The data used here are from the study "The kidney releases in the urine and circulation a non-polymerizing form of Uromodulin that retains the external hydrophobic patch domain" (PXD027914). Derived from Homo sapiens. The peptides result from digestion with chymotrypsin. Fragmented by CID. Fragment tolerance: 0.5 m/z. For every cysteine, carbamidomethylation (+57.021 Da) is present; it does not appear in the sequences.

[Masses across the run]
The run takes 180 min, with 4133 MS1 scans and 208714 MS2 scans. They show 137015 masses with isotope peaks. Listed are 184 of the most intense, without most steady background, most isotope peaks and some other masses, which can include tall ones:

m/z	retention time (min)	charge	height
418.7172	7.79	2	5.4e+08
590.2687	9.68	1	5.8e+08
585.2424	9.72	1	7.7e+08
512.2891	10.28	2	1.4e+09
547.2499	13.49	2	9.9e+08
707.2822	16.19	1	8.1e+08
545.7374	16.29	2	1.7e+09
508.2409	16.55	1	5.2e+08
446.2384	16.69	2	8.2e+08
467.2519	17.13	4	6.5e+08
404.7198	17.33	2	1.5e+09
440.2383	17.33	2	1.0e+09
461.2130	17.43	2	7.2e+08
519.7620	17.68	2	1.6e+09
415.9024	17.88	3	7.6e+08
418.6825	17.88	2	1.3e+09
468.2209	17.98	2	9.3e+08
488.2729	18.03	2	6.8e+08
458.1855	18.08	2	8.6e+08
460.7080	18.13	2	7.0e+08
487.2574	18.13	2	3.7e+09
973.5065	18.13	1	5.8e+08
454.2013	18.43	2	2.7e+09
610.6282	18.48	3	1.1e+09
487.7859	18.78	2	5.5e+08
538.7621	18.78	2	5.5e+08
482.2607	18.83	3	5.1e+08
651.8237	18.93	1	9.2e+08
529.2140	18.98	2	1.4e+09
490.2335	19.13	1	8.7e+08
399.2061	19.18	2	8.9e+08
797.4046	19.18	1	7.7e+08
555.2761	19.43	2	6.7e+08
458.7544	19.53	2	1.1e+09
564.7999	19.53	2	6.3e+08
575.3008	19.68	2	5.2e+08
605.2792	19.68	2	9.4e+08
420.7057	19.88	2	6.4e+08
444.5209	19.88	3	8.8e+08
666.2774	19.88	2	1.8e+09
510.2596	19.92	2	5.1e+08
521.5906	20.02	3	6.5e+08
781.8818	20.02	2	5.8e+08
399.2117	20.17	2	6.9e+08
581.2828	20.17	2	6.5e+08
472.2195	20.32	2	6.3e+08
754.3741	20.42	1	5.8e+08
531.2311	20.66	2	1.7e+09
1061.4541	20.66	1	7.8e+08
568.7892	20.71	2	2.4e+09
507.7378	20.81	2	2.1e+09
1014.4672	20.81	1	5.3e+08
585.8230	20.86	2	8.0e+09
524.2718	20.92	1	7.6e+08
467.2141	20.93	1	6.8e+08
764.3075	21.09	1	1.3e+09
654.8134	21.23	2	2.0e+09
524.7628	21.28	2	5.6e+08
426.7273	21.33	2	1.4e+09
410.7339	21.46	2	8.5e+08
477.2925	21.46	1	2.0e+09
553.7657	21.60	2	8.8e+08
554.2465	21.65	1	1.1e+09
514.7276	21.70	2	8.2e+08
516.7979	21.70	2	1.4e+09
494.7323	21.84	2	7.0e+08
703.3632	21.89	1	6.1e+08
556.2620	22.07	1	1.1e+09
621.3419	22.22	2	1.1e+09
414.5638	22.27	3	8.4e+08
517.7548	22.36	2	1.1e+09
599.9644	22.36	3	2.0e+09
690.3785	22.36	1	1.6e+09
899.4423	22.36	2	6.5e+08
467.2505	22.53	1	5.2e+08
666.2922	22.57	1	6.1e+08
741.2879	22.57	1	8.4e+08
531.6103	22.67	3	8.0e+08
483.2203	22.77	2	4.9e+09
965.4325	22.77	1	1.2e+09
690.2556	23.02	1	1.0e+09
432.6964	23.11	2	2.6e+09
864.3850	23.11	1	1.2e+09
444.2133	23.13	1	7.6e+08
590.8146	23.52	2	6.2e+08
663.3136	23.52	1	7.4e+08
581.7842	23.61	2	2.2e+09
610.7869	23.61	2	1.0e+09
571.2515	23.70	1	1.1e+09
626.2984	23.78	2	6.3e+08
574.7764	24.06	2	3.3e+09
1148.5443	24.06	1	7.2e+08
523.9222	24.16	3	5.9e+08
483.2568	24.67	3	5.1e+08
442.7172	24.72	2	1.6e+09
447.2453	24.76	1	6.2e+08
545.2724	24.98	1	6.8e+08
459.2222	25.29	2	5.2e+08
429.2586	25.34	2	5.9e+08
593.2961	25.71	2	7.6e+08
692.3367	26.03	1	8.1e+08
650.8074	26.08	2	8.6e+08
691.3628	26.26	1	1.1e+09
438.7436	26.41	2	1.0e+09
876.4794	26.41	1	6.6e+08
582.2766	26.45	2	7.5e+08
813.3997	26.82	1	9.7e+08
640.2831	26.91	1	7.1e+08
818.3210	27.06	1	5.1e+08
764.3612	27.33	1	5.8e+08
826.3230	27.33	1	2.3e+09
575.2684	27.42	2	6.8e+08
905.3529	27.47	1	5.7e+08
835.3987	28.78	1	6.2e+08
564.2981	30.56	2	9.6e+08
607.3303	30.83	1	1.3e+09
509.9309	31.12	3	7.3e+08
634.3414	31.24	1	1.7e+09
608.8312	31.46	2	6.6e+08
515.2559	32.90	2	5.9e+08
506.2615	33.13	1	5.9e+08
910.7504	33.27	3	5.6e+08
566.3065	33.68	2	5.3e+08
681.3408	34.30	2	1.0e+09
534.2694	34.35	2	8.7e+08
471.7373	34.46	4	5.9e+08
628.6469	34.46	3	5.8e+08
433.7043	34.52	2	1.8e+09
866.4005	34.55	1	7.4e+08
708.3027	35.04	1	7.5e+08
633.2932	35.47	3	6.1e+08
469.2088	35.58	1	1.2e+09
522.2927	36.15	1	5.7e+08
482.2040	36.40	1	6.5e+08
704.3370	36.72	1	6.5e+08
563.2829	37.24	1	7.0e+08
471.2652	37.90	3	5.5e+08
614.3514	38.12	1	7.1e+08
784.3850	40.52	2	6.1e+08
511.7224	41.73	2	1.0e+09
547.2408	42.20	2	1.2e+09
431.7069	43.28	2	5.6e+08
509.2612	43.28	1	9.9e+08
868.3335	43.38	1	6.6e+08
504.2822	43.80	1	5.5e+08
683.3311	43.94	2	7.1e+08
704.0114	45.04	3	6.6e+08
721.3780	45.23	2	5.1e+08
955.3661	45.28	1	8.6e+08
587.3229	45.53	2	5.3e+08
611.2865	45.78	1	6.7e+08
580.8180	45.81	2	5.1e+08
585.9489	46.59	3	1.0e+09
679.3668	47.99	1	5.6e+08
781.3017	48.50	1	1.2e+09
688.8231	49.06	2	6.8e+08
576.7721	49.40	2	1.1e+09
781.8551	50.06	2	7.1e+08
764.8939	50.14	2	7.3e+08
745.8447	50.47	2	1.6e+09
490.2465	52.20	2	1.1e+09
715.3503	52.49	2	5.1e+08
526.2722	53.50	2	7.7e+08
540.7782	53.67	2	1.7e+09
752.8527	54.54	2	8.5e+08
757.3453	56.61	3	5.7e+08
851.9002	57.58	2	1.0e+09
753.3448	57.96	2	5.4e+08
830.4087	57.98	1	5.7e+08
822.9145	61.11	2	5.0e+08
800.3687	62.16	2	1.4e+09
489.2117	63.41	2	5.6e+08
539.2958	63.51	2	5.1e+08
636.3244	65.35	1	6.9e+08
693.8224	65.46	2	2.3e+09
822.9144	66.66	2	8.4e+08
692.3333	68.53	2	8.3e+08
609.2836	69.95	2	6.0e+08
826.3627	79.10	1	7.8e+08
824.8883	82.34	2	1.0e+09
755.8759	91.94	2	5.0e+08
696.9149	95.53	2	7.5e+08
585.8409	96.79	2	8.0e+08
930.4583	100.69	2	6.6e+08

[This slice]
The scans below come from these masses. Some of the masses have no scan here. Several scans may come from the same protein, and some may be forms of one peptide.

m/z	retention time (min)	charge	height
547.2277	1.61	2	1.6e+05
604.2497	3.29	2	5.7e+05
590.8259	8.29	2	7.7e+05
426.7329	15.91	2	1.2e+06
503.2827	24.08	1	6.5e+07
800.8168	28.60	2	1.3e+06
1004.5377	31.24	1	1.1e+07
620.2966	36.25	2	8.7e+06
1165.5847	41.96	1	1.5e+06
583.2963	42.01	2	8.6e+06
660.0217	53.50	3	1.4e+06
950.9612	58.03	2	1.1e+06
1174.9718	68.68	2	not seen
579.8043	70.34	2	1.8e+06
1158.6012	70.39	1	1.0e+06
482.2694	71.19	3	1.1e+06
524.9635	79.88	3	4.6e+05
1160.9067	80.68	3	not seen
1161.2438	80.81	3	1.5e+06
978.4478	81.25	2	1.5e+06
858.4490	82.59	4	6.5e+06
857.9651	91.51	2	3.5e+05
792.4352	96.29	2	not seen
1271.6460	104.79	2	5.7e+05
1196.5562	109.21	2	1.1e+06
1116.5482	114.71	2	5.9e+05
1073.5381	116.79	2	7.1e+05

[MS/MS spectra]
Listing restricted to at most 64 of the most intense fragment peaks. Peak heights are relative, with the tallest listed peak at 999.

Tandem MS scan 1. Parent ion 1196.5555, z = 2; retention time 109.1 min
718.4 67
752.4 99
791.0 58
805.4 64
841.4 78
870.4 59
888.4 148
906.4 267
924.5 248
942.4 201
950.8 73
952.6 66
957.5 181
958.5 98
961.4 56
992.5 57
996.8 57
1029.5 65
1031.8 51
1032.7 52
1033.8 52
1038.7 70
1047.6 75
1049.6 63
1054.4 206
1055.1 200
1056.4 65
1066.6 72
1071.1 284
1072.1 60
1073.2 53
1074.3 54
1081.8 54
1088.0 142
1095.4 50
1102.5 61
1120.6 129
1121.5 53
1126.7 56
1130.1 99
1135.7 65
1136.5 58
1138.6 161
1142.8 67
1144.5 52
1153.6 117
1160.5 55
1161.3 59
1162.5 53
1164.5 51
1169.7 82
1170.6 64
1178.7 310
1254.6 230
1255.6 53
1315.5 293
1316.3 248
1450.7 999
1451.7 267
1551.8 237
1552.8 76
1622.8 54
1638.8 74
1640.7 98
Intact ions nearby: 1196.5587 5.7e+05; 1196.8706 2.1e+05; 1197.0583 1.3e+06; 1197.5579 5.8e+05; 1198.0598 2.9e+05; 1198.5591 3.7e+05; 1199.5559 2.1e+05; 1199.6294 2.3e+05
Assignments: 752.4 [y7] | 841.4 [b8] | 924.5 [b9-H2O] | 942.4 [b9] | 952.6 [y9] | 1066.6 [y10] | 1120.6 [b11-H2O] | 1121.5 [b11-H2O 13C] | 1138.6 [b11] | 1153.6 [y11] | 1254.6 [y12] | 1255.6 [y12 13C] | 1450.7 [y14] | 1451.7 [y14 13C] | 1551.8 [y15] | 1552.8 [y15 13C] | 1622.8 [b16-H2O] | 1638.8 [y16] | 1640.7 [b16]
Sequence: DFTTTSTSTPVTSNTVTGETTPF
Probability: 0.90

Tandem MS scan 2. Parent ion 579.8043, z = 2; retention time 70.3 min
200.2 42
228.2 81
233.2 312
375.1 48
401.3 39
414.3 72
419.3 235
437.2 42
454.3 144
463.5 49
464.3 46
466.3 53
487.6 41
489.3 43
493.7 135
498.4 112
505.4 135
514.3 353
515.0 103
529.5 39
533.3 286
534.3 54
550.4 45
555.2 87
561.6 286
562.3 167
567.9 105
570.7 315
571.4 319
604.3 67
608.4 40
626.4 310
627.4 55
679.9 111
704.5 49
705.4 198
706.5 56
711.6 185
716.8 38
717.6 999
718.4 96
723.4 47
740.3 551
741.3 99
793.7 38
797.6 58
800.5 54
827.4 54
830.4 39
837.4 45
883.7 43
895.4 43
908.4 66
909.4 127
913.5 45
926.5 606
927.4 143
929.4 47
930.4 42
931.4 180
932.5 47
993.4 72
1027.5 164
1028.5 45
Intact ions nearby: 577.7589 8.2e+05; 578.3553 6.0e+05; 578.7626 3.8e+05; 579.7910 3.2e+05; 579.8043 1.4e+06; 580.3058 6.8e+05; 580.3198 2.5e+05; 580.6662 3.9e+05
Assignments: 200.2 [a2] | 228.2 [b2] | 233.2 [y2] | 401.3 [y4-H2O] | 419.3 [y4] | 437.2 [b4-NH3] | 454.3 [b4] | 533.3 [y5] | 534.3 [y5 13C] | 555.2 [b5] | 570.7 [precursor-H2O²⁺] | 604.3 [y6] | 608.4 [b6-H2O] | 626.4 [b6] | 627.4 [b6 13C] | 705.4 [y7] | 706.5 [y7 13C] | 723.4 [b7-NH3] | 740.3 [b7] | 741.3 [b7 13C] | 827.4 [b8] | 908.4 [b9-H2O] | 909.4 [b9-NH3] | 913.5 [y9-H2O] | 926.5 [b9] | 927.4 [b9 13C] | 931.4 [y9] | 932.5 [y9 13C] | 1027.5 [b10] | 1028.5 [b10 13C]
Sequence: NLPETANSVTL
Probability: 0.99

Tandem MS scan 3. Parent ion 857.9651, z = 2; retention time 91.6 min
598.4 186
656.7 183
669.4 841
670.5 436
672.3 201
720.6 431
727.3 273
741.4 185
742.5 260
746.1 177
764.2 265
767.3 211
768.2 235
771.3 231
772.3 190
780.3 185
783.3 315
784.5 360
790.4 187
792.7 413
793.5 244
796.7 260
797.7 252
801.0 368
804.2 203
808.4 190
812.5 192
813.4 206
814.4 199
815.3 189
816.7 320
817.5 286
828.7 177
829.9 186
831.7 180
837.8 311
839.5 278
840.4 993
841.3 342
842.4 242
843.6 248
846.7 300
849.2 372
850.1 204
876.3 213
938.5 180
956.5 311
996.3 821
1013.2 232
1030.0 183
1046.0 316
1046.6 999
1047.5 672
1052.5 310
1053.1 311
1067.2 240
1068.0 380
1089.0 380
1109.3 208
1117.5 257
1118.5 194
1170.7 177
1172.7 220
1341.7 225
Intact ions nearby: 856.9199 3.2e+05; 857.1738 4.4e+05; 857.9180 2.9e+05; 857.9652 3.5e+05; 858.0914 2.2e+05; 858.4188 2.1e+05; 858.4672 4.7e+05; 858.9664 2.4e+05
Assignments: 598.4 [b5] | 669.4 [b6] | 670.5 [b6 13C] | 792.7 [b16²⁺] | 849.2 [precursor-H2O²⁺] | 1046.6 [y11] | 1047.5 [y11 13C] | 1117.5 [y12] | 1118.5 [y12 13C]
Sequence: KEINLAPDSSSVVVSGL
Probability: 0.75

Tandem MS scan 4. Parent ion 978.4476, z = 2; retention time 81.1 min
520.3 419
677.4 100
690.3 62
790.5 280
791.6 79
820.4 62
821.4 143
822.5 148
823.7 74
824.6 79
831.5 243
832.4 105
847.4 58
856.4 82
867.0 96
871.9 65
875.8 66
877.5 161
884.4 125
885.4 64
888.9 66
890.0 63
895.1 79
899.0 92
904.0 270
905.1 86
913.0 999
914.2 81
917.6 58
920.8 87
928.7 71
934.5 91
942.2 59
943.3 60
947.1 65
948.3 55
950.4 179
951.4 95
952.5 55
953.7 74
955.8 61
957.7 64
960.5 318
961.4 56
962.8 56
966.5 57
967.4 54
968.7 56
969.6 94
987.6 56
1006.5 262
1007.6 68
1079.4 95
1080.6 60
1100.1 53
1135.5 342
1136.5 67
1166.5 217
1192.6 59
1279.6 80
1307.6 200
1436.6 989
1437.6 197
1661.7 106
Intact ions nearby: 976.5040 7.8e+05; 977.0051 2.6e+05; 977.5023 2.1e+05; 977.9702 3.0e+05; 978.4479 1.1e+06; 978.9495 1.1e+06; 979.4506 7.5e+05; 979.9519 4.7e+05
Assignments: 520.3 [y4] | 677.4 [b5] | 790.5 [b6] | 791.6 [b6 13C] | 821.4 [y7] | 831.5 [b14²⁺] | 877.5 [b7] | 913.0 [b15²⁺] | 950.4 [y8] | 951.4 [y8 13C] | 969.6 [precursor-H2O²⁺] | 1006.5 [b8] | 1007.6 [b8 13C] | 1079.4 [y9] | 1135.5 [b9] | 1136.5 [b9 13C] | 1166.5 [y10] | 1192.6 [b10] | 1279.6 [y11] | 1307.6 [b11] | 1436.6 [b12] | 1437.6 [b12 13C] | 1661.7 [b14]
Sequence: RVEYELSEEGDEPQYL
Probability: 0.99

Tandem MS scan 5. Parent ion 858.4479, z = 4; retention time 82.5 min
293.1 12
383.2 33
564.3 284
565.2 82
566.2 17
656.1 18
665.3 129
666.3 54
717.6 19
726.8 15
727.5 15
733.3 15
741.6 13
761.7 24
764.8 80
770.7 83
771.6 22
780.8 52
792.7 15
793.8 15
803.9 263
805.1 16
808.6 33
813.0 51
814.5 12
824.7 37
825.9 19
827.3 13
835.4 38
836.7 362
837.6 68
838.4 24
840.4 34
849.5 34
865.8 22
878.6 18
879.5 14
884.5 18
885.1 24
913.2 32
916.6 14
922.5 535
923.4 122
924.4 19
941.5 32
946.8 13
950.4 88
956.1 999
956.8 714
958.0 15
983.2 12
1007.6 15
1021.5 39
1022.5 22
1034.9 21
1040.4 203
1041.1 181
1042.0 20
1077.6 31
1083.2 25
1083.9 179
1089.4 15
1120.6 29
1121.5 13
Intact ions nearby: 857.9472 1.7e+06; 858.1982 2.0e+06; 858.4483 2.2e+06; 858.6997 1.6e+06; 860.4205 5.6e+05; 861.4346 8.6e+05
Assignments: 564.3 [y5] | 565.2 [y5 13C] | 665.3 [y6] | 666.3 [y6 13C] | 770.7 [b23³⁺] | 803.9 [b24³⁺] | 835.4 [y8] | 836.7 [b25³⁺] | 849.5 [b8-NH3] | 922.5 [y9] | 923.4 [y9 13C] | 956.1 [b29³⁺] | 1021.5 [y10] | 1022.5 [y10 13C] | 1040.4 [b32³⁺] | 1120.6 [y11] | 1121.5 [y11 13C]
Sequence: KLGVRPSQGGEAPREVTSDSGSIVVSGLTPGVEY at M+2
Probability: 0.90

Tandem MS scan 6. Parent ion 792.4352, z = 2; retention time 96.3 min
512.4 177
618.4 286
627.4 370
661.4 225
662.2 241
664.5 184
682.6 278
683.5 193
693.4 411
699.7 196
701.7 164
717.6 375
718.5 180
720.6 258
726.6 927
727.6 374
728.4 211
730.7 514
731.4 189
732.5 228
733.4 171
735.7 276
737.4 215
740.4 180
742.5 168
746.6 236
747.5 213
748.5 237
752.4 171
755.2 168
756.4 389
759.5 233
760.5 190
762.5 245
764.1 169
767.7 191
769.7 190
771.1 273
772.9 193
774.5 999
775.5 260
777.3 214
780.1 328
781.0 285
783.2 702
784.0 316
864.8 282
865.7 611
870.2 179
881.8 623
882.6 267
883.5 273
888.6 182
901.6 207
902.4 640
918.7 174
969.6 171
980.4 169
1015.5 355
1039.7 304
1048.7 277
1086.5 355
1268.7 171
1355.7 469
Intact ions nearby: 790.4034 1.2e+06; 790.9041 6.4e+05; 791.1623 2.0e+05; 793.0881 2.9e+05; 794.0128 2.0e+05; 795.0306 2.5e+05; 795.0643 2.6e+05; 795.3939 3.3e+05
Assignments: 664.5 [b7-H2O] | 682.6 [b7] | 693.4 [y13²⁺] | 783.2 [precursor-H2O²⁺] | 902.4 [y8] | 1015.5 [y9] | 1086.5 [y10] | 1268.7 [b12] | 1355.7 [b13]
Sequence: VVSIVALN[Deamidated]GREESPL
Probability: 0.85

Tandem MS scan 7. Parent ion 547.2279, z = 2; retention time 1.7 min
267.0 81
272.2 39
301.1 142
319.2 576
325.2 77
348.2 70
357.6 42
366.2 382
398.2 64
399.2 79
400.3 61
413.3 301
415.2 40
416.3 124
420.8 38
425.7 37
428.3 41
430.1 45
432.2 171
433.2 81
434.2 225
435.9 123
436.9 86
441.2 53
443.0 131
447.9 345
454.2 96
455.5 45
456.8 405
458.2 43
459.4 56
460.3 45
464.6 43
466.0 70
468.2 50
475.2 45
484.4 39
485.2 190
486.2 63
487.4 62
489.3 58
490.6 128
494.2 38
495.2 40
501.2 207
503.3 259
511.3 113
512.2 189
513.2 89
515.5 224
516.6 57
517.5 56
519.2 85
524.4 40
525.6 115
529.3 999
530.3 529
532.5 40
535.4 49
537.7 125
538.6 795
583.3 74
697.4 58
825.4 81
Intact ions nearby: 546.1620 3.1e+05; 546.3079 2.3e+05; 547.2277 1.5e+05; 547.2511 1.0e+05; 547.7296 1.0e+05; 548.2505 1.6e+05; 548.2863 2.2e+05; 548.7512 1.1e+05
Assignments: 413.3 [b7²⁺] | 454.2 [b3 or y4] | 456.8 [b8²⁺] | 494.2 [y5-NH3] | 511.3 [y5] | 538.6 [precursor-H2O²⁺] | 583.3 [b4] | 697.4 [b6] | 825.4 [b7]
Sequence: RCHEGGQSY
Probability: 0.98

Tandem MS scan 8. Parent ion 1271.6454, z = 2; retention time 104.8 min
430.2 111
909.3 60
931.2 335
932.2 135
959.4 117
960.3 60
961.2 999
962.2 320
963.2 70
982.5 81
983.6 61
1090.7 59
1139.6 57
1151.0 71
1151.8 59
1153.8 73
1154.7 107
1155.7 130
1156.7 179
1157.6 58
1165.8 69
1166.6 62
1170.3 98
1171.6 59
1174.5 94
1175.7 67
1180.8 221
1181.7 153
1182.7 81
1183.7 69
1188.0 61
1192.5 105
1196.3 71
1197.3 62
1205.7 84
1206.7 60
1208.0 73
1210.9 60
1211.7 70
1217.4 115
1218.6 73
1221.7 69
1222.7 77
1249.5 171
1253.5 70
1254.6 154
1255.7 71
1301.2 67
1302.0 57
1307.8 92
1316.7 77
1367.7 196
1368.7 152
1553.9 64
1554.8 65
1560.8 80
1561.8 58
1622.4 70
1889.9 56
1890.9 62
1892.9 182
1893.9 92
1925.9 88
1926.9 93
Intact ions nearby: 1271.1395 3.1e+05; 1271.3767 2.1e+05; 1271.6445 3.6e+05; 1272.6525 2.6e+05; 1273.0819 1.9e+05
Assignments: 430.2 [y4] | 959.4 [b9] | 960.3 [b9 13C] | 1155.7 [b11] | 1174.5 [y12] | 1175.7 [y12 13C] | 1205.7 [b24²⁺] | 1211.7 [y24-H2O²⁺] | 1254.6 [b12] | 1255.7 [b12 13C] | 1367.7 [b13] | 1553.9 [b15] | 1554.8 [b15 13C] | 1925.9 [b19] | 1926.9 [b19 13C]
Sequence: TLNDNARSSPVVIDASTAIDAPSNL at M+1
Probability: 0.90

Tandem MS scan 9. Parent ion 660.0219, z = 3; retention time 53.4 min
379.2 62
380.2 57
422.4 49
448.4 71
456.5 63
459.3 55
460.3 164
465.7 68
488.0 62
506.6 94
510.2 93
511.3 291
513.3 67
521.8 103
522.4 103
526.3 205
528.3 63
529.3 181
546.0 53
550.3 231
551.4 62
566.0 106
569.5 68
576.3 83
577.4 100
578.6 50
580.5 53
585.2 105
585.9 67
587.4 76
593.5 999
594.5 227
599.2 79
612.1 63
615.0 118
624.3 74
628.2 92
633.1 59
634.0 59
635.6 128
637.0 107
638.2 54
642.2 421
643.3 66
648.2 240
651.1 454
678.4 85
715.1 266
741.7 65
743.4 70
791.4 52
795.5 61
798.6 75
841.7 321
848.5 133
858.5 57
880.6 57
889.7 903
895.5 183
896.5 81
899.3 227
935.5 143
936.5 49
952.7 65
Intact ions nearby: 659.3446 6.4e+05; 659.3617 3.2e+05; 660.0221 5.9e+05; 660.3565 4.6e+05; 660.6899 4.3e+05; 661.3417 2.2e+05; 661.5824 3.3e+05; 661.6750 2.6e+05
Assignments: 522.4 [b11²⁺] | 550.3 [y5] | 551.4 [y5 13C] | 566.0 [b12²⁺] | 593.5 [y18³⁺] | 642.2 [b14-H2O²⁺ or b14-NH3²⁺] | 651.1 [b14²⁺] | 678.4 [y6] | 715.1 [b15²⁺] | 791.4 [y7] | 841.7 [b18²⁺] | 848.5 [y8] | 889.7 [y18²⁺] | 899.3 [b19²⁺] | 935.5 [y9] | 936.5 [y9 13C]
Sequence: TVPGSKSTATISGLKPGVDY
Probability: 0.90

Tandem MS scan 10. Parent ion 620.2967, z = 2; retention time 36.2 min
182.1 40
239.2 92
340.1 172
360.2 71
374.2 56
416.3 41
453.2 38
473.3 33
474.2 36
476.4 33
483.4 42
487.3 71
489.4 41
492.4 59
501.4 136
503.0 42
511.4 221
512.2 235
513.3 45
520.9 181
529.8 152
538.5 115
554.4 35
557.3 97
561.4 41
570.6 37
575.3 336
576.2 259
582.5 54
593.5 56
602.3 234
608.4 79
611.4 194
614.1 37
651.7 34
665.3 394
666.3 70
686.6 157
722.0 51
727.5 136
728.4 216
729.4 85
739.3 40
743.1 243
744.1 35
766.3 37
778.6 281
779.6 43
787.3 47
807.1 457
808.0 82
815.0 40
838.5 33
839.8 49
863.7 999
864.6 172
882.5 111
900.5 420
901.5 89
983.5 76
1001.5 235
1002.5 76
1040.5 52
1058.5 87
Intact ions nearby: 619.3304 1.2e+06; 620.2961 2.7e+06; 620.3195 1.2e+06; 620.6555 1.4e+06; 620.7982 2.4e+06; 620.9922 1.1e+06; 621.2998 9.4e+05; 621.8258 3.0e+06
Assignments: 182.1 [y1] | 239.2 [y2] | 340.1 [y3] | 453.2 [y4] | 474.2 [b4] | 501.4 [b9²⁺] | 529.8 [b10²⁺] | 557.3 [b5-H2O] | 575.3 [b5] | 611.4 [precursor-H2O²⁺] | 665.3 [y6] | 666.3 [y6 13C] | 766.3 [y7] | 787.3 [b7] | 882.5 [b8-H2O] | 900.5 [b8] | 901.5 [b8 13C] | 983.5 [b9-H2O] | 1001.5 [b9] | 1002.5 [b9 13C] | 1040.5 [b10-H2O] | 1058.5 [b10]
Sequence: ERSTTPDITGY
Probability: 0.99

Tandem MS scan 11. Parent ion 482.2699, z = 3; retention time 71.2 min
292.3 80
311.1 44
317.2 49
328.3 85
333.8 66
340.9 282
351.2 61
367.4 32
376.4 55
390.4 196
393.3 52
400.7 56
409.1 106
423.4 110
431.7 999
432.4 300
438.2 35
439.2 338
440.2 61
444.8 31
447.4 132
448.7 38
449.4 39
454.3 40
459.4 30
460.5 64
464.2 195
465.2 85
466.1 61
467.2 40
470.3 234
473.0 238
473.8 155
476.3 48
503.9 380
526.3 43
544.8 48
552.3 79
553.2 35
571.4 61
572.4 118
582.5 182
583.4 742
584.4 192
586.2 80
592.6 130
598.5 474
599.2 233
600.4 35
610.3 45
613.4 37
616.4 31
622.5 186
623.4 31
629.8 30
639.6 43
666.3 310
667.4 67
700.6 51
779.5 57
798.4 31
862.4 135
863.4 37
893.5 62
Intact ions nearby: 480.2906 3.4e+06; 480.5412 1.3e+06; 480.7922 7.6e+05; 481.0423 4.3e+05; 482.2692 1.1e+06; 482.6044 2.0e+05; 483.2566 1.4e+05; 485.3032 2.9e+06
Assignments: 333.8 [y6²⁺] | 340.9 [b6²⁺] | 390.4 [b7²⁺] | 431.7 [y8²⁺] | 439.2 [y4] | 440.2 [y4 13C] | 447.4 [b8²⁺] | 470.3 [b4] | 503.9 [b9²⁺] | 583.4 [b5] | 584.4 [b5 13C] | 666.3 [y6] | 667.4 [y6 13C] | 779.5 [b7] | 862.4 [y8] | 863.4 [y8 13C] | 893.5 [b8]
Sequence: RVDVIPVNLPGEH
Probability: 0.99

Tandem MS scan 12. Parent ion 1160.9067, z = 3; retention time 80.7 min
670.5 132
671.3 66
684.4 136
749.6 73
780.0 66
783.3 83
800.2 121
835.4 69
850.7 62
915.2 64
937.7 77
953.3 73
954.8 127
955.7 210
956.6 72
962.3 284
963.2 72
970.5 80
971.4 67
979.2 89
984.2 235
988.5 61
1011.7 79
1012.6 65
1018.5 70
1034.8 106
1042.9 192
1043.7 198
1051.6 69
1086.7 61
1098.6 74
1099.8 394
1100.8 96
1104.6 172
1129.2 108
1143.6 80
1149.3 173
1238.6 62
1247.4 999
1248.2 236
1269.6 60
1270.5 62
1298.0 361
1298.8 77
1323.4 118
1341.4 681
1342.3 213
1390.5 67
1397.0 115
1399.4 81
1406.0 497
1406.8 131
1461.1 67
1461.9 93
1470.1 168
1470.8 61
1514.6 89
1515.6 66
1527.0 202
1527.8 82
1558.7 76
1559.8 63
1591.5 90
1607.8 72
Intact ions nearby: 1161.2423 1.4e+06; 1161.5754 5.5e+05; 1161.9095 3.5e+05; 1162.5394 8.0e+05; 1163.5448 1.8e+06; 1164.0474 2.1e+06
Assignments: 670.5 [y12²⁺] | 684.4 [y6] | 749.6 [y14²⁺] | 783.3 [y7 or b7-NH3] | 800.2 [y15²⁺ or b7] | 850.7 [y16²⁺] | 915.2 [y17²⁺] | 937.7 [y26³⁺] | 979.2 [y18²⁺] | 988.5 [b9] | 1042.9 [y19²⁺] | 1086.7 [y10] | 1099.8 [y20²⁺] | 1104.6 [y30³⁺] | 1149.3 [y21²⁺] | 1247.4 [y23²⁺] | 1298.0 [y24²⁺] | 1341.4 [y25²⁺] | 1397.0 [y26-H2O²⁺ or b13] | 1399.4 [b26²⁺] | 1406.0 [y26²⁺] | 1470.1 [y27²⁺] | 1527.0 [y28²⁺] | 1591.5 [y29²⁺]
Sequence: AVEENQESTPVVIQQETTGTPRSDTVPSPRDL
Probability: 0.99

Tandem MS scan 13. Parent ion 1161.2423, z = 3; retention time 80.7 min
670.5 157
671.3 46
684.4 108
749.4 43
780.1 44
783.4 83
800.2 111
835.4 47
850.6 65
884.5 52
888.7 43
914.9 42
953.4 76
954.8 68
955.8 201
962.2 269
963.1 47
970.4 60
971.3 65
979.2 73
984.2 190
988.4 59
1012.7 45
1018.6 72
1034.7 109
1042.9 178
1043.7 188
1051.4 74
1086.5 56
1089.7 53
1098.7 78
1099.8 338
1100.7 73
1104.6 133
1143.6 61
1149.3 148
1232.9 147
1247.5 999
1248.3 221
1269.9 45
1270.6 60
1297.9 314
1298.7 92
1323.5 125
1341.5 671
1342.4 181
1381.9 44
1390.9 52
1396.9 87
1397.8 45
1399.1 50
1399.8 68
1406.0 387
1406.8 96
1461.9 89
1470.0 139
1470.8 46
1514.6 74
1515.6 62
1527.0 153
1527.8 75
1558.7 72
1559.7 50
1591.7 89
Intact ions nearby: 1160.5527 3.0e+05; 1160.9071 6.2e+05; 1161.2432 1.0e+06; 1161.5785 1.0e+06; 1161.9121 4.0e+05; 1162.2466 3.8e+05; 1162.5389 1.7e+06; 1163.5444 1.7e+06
Assignments: 670.5 [y12²⁺] | 684.4 [y6] | 749.4 [y14²⁺] | 783.4 [y7] | 800.2 [b7 or y15²⁺] | 850.6 [y16²⁺] | 884.5 [y8] | 914.9 [y17²⁺] | 971.3 [b9-NH3] | 979.2 [y18²⁺] | 988.4 [b9] | 1042.9 [y19²⁺] | 1086.5 [y10] | 1099.8 [y20²⁺] | 1104.6 [y30³⁺] | 1149.3 [y21²⁺] | 1232.9 [b23-H2O²⁺] | 1247.5 [y23²⁺] | 1297.9 [y24²⁺] | 1341.5 [y25²⁺] | 1396.9 [y26-H2O²⁺ or b13] | 1406.0 [y26²⁺] | 1470.0 [y27²⁺] | 1527.0 [y28²⁺] | 1591.7 [y29²⁺]
Sequence: AVEENQESTPVVIQQETTGTPRSDTVPSPRDL at M+1
Probability: 0.95

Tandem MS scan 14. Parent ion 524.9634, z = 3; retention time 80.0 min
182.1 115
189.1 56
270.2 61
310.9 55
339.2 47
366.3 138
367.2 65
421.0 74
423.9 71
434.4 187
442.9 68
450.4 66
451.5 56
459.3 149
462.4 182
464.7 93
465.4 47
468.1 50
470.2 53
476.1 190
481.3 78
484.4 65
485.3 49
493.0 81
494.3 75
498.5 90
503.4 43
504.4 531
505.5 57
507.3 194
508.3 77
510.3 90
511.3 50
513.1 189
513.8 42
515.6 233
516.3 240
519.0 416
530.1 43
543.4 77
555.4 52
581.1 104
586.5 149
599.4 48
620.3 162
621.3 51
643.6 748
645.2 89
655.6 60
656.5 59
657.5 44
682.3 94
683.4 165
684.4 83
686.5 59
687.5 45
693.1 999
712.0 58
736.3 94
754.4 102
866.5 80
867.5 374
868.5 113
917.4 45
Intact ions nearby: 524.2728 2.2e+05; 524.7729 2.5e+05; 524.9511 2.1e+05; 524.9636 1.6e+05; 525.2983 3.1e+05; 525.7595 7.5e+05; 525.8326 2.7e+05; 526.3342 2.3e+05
Assignments: 182.1 [y1] | 189.1 [b2] | 270.2 [b3-H2O] | 462.4 [y12³⁺] | 464.7 [b13³⁺] | 481.3 [y8²⁺] | 519.0 [precursor-H2O³⁺] | 530.1 [y9²⁺] | 586.5 [y10²⁺] | 620.3 [y5] | 621.3 [y5 13C] | 643.6 [y11²⁺] | 693.1 [y12²⁺] | 736.3 [y13²⁺]
Sequence: TSVNIPDLLPGRKY
Probability: 0.99

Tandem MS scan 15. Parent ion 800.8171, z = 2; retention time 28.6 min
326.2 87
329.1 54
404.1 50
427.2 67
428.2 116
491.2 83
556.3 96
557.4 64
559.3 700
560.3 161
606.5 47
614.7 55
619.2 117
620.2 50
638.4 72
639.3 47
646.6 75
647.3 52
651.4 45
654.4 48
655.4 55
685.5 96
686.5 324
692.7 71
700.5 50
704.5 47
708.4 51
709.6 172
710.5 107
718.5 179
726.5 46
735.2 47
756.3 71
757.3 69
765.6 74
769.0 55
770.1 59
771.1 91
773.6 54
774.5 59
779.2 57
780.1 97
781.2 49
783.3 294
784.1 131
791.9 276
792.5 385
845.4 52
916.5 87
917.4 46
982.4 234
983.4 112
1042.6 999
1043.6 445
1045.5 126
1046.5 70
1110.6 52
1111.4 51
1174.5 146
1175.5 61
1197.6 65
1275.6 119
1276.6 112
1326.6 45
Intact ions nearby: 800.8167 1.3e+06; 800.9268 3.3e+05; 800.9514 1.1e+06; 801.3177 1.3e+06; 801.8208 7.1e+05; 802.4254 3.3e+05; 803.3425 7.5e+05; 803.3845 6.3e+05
Assignments: 326.2 [y2] | 404.1 [b3] | 427.2 [y3] | 491.2 [b4] | 556.3 [y4] | 619.2 [b5] | 620.2 [b5 13C] | 685.5 [y5] | 718.5 [b12²⁺] | 756.3 [y6] | 791.9 [precursor-H2O²⁺] | 845.4 [b7] | 916.5 [b8] | 917.4 [b8 13C] | 982.4 [y8] | 983.4 [y8 13C] | 1045.5 [b9] | 1046.5 [b9 13C] | 1110.6 [y9] | 1174.5 [b10] | 1175.5 [b10 13C] | 1197.6 [y10] | 1275.6 [b11] | 1276.6 [b11 13C] | 1326.6 [y11]
Sequence: NCESKPEAEETCF
Probability: 0.99

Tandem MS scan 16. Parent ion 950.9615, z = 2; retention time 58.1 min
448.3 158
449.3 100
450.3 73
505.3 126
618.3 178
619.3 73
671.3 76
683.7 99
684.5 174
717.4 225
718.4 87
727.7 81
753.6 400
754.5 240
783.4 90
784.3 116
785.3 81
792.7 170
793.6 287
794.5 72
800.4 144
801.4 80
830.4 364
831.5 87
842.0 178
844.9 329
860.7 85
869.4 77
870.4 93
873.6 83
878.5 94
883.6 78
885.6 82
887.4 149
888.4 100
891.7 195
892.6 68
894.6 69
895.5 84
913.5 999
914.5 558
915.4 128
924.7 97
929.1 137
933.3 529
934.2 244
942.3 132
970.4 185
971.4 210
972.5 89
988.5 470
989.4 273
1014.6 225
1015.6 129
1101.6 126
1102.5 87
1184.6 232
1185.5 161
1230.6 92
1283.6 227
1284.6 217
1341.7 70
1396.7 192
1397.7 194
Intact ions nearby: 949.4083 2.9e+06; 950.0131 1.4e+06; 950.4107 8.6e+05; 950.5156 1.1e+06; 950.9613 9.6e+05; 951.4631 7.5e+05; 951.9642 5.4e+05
Assignments: 505.3 [y4] | 618.3 [y5] | 619.3 [y5 13C] | 671.3 [b6] | 717.4 [y6] | 718.4 [y6 13C] | 783.4 [b7-NH3] | 800.4 [b7] | 801.4 [b7 13C] | 869.4 [b8-H2O] | 870.4 [b8-NH3] | 887.4 [b8] | 888.4 [b8 13C] | 895.5 [y8-H2O] | 913.5 [y8] | 914.5 [y8 13C] | 942.3 [precursor-H2O²⁺] | 970.4 [b9-H2O] | 971.4 [b9-NH3] | 972.5 [b9-NH3 13C] | 988.5 [b9] | 989.4 [b9 13C] | 1014.6 [y9] | 1015.6 [y9 13C] | 1101.6 [y10] | 1102.5 [y10 13C] | 1184.6 [b11] | 1185.5 [b11 13C] | 1230.6 [y11] | 1283.6 [b12] | 1284.6 [b12 13C] | 1341.7 [y12-NH3] | 1396.7 [b13] | 1397.7 [b13 13C]
Sequence: AVEENQESTPVVIQQET
Probability: 0.90

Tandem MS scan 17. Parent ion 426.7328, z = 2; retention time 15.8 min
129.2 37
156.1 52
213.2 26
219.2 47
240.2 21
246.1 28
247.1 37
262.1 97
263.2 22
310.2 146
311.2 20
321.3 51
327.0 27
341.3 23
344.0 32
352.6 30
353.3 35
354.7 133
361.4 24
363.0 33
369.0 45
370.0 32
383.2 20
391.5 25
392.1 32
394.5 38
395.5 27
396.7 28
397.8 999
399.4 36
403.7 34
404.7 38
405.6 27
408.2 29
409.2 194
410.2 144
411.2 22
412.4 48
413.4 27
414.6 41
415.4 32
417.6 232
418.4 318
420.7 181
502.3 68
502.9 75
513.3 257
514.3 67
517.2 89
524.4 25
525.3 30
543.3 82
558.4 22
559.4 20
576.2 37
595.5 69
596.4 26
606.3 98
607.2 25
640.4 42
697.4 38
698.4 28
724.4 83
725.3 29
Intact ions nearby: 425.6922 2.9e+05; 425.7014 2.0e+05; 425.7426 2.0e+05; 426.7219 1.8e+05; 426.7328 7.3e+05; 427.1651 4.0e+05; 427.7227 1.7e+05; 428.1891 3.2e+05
Assignments: 156.1 [y1] | 213.2 [y2] | 240.2 [b2-H2O] | 310.2 [y3] | 417.6 [precursor-H2O²⁺] | 525.3 [b5-H2O] | 543.3 [b5] | 640.4 [b6] | 697.4 [b7] | 724.4 [y7] | 725.3 [y7 13C]
Sequence: KEATIPGH
Probability: 0.99

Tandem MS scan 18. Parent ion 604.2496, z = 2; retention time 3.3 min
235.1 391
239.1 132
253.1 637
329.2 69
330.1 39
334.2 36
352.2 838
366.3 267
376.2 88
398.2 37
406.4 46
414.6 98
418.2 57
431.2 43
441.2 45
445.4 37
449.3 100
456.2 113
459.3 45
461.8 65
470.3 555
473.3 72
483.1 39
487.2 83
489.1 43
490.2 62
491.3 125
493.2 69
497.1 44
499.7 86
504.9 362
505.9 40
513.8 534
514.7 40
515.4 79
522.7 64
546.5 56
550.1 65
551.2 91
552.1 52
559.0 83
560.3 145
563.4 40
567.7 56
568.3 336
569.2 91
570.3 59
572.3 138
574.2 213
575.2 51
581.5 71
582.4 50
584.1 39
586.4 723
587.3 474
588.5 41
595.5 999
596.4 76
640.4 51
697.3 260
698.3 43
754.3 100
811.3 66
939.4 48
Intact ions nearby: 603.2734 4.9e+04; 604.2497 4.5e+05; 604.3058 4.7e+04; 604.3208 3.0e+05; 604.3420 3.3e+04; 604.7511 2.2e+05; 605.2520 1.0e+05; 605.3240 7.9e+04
Compared with scan 7, the neutral mass is about 114.04 Da heavier. Moved by the same mass, divided by the ion's charge: that scan's b4 to 697.3 (b5 here), b6 to 811.3 (b7 here), b7 to 939.4 (b8 here), b7²⁺ to 470.3 (b8²⁺ here), b8²⁺ to 513.8 (b9²⁺ here).
Assignments: 253.1 [b2-H2O] | 431.2 [b3] | 470.3 [b8²⁺] | 493.2 [y5-H2O] | 513.8 [b9²⁺] | 551.2 [b4-NH3] | 568.3 [b4] | 569.2 [b4 13C] | 595.5 [precursor-H2O²⁺] | 640.4 [y6] | 697.3 [b5] | 698.3 [b5 13C] | 754.3 [b6] | 811.3 [b7] | 939.4 [b8]
Sequence: NRCHEGGQSY
Probability: 0.99

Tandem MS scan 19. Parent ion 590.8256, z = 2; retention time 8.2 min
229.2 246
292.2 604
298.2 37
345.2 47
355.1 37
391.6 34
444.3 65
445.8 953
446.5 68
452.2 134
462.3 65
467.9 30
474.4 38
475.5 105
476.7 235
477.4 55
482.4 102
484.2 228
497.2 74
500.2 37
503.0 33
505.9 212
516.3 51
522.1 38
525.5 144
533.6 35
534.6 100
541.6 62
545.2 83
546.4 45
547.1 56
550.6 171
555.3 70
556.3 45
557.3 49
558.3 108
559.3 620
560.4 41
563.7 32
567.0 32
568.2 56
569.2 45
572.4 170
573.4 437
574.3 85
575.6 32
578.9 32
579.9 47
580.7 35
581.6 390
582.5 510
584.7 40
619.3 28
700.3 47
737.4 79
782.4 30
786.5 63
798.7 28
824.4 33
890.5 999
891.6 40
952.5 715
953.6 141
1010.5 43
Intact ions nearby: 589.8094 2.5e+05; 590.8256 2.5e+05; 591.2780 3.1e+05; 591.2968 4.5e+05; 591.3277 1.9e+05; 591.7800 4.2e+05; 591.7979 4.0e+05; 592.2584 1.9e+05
Assignments: 229.2 [y2] | 444.3 [y4] | 452.2 [b5] | 462.3 [y8²⁺] | 476.7 [b9²⁺] | 505.9 [y9²⁺] | 525.5 [b10²⁺] | 573.4 [y5] | 574.3 [y5 13C] | 581.6 [precursor-H2O²⁺] | 737.4 [b7] | 786.5 [y7] | 824.4 [b8] | 952.5 [b9] | 953.6 [b9 13C] | 1010.5 [y9]
Sequence: AVSHGRESKPL
Probability: 0.99

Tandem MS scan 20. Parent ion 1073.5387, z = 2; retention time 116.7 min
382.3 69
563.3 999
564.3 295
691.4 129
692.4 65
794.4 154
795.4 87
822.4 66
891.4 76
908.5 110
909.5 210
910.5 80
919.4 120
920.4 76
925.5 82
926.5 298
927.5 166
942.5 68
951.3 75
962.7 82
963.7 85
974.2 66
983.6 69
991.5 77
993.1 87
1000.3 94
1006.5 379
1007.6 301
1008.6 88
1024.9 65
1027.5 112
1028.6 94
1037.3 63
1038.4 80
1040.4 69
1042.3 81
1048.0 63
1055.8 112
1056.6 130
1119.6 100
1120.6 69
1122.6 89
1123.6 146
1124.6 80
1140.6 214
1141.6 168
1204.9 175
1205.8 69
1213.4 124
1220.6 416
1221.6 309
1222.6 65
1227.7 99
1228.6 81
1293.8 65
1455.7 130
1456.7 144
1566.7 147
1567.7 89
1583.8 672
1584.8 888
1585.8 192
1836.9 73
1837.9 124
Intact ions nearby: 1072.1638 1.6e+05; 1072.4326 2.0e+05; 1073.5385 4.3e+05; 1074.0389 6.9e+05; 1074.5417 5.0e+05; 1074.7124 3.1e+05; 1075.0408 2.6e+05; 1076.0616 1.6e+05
Relative to scan 2, the neutral mass is about 987.47 Da heavier. Recurring here: that scan's b9 and b10. Shifted by that mass: that scan's y2 to 1220.6 (y11 here).
Assignments: 563.3 [y5] | 564.3 [y5 13C] | 691.4 [y6] | 692.4 [y6 13C] | 908.5 [b9-H2O] | 909.5 [b9-NH3] | 910.5 [b9-NH3 13C] | 919.4 [y8] | 920.4 [y8 13C] | 926.5 [b9] | 927.5 [b9 13C] | 1006.5 [y9] | 1007.6 [y9 13C] | 1027.5 [b10] | 1119.6 [y10] | 1120.6 [y10 13C] | 1122.6 [b11-H2O] | 1123.6 [b11-NH3] | 1124.6 [b11-NH3 13C] | 1140.6 [b11] | 1141.6 [b11 13C] | 1220.6 [y11] | 1221.6 [y11 13C] | 1227.7 [b12] | 1228.6 [b12 13C] | 1455.7 [b14] | 1456.7 [b14 13C] | 1566.7 [b15-NH3] | 1567.7 [b15-NH3 13C] | 1583.8 [b15] | 1836.9 [b18]
Sequence: NLPETANSVTLSDLQPGVQY
Probability: 0.90

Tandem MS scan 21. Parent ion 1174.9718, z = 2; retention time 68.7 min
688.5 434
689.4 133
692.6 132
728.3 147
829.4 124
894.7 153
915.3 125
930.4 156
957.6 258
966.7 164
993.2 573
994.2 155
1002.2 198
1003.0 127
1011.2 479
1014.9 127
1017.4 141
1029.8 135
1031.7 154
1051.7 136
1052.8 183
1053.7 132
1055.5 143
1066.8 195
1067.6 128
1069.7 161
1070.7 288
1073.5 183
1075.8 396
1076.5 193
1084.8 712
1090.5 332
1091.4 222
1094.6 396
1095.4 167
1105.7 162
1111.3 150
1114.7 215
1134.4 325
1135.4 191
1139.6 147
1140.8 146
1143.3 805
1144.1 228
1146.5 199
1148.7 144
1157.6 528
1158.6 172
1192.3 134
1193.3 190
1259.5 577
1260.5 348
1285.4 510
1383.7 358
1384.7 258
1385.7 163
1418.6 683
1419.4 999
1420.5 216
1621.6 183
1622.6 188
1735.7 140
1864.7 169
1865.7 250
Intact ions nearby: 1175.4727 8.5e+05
Assignments: 728.3 [y6] | 829.4 [y7] | 930.4 [y8] | 993.2 [y17²⁺] | 1011.2 [b18²⁺] | 1017.4 [b9] | 1090.5 [y9] | 1091.4 [y9 13C] | 1146.5 [b10] | 1259.5 [b11] | 1260.5 [b11 13C] | 1419.4 [b12] | 1420.5 [b12 13C] | 1621.6 [b14] | 1622.6 [b14 13C] | 1735.7 [b15] | 1864.7 [b16]
Sequence: GFCPM[Oxidation]AAHEEICTTNEGVM[Oxidation]Y
Probability: 0.99

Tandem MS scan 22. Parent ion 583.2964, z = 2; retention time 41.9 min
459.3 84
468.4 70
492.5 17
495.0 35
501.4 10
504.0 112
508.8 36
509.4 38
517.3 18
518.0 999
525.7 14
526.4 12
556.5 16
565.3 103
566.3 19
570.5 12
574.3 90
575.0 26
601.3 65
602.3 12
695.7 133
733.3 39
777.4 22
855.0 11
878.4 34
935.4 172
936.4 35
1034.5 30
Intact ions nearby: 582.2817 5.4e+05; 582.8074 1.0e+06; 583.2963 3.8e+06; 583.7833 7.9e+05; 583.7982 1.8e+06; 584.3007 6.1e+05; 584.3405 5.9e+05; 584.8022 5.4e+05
Assignments: 459.3 [b9-H2O²⁺] | 468.4 [b9²⁺] | 518.0 [b10²⁺] | 565.3 [b5] | 566.3 [b5 13C] | 574.3 [precursor-H2O²⁺] | 601.3 [y6] | 602.3 [y6 13C] | 777.4 [b7] | 878.4 [b8] | 935.4 [b9] | 936.4 [b9 13C] | 1034.5 [b10]
Sequence: HLEANPDTGVL
Probability: 0.99

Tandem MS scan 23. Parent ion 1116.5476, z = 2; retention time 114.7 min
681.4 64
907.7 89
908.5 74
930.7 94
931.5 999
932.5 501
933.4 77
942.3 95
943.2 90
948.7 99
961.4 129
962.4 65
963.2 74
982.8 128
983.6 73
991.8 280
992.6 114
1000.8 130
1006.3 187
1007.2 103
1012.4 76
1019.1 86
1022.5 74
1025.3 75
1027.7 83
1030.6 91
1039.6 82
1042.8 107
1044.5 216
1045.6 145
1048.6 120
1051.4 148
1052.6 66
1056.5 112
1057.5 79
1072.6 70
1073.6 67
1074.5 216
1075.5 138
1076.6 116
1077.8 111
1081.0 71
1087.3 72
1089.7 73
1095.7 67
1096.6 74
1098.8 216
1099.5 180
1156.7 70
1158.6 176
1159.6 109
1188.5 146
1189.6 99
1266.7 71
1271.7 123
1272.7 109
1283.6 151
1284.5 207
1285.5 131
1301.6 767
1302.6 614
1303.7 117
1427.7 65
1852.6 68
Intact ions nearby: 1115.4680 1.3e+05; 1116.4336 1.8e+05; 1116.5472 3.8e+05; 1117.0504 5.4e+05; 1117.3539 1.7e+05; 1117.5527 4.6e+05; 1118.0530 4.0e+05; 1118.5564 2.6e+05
Assignments: 931.5 [y9] | 932.5 [y9 13C] | 961.4 [b10] | 962.4 [b10 13C] | 1044.5 [y10] | 1045.6 [y10 13C] | 1056.5 [b11-H2O] | 1074.5 [b11] | 1075.5 [b11 13C] | 1158.6 [y11] | 1159.6 [y11 13C] | 1188.5 [b12] | 1189.6 [b12 13C] | 1271.7 [y12] | 1272.7 [y12 13C] | 1283.6 [b13-H2O] | 1284.5 [b13-NH3] | 1285.5 [b13-NH3 13C] | 1301.6 [b13] | 1302.6 [b13 13C]
Sequence: SPSVEGSSTELNLPETANSVTL
Probability: 0.60

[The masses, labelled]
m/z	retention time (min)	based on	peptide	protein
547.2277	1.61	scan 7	RCHEGGQSY	FN1
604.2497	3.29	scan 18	NRCHEGGQSY	FN1
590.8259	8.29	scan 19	AVSHGRESKPL	FN1
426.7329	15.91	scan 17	KEATIPGH	FN1
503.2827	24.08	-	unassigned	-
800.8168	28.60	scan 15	NCESKPEAEETCF	FN1
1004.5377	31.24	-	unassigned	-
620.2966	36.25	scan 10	ERSTTPDITGY	FN1
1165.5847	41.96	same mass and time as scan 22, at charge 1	HLEANPDTGVL	FN1
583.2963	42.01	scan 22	HLEANPDTGVL	FN1
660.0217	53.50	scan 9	TVPGSKSTATISGLKPGVDY	FN1
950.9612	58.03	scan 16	AVEENQESTPVVIQQET	FN1
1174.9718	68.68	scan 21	GFCPM[Oxidation]AAHEEICTTNEGVM[Oxidation]Y	FN1
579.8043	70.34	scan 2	NLPETANSVTL	FN1
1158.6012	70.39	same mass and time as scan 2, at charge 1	NLPETANSVTL	FN1
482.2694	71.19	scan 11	RVDVIPVNLPGEH	FN1
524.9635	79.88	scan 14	TSVNIPDLLPGRKY	FN1
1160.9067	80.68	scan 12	AVEENQESTPVVIQQETTGTPRSDTVPSPRDL	FN1
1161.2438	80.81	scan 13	AVEENQESTPVVIQQETTGTPRSDTVPSPRDL at M+1	FN1
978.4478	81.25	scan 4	RVEYELSEEGDEPQYL	FN1
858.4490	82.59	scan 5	KLGVRPSQGGEAPREVTSDSGSIVVSGLTPGVEY at M+2	FN1
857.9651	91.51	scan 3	KEINLAPDSSSVVVSGL (uncertain)	FN1, if the peptide is right
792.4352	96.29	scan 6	VVSIVALN[Deamidated]GREESPL	FN1
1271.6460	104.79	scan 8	TLNDNARSSPVVIDASTAIDAPSNL at M+1	FN1
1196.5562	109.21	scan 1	DFTTTSTSTPVTSNTVTGETTPF	FN1
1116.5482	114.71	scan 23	SPSVEGSSTELNLPETANSVTL (uncertain)	FN1, if the peptide is right
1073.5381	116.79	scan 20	NLPETANSVTLSDLQPGVQY	FN1

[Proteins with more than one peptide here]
- Scans 1, 2, 4, 5, 6, 7, 8, 9, 10, 11, 12, 13, 14, 15, 16, 17, 18, 19, 20, 21 and 22: 20 peptides of Fibronectin (FN1, P02751). These scans cover residues 86-98, 139-148, 459-478, 655-662, 696-718, 751-766, 773-786, 857-876, 882-913, 938-950, 979-989, 1116-1149, 1181-1191, 1196-1206, 1516-1530, 1586-1605 and 1976-2000 of its 2477 residues. Scans 3 and 23 may belong here too.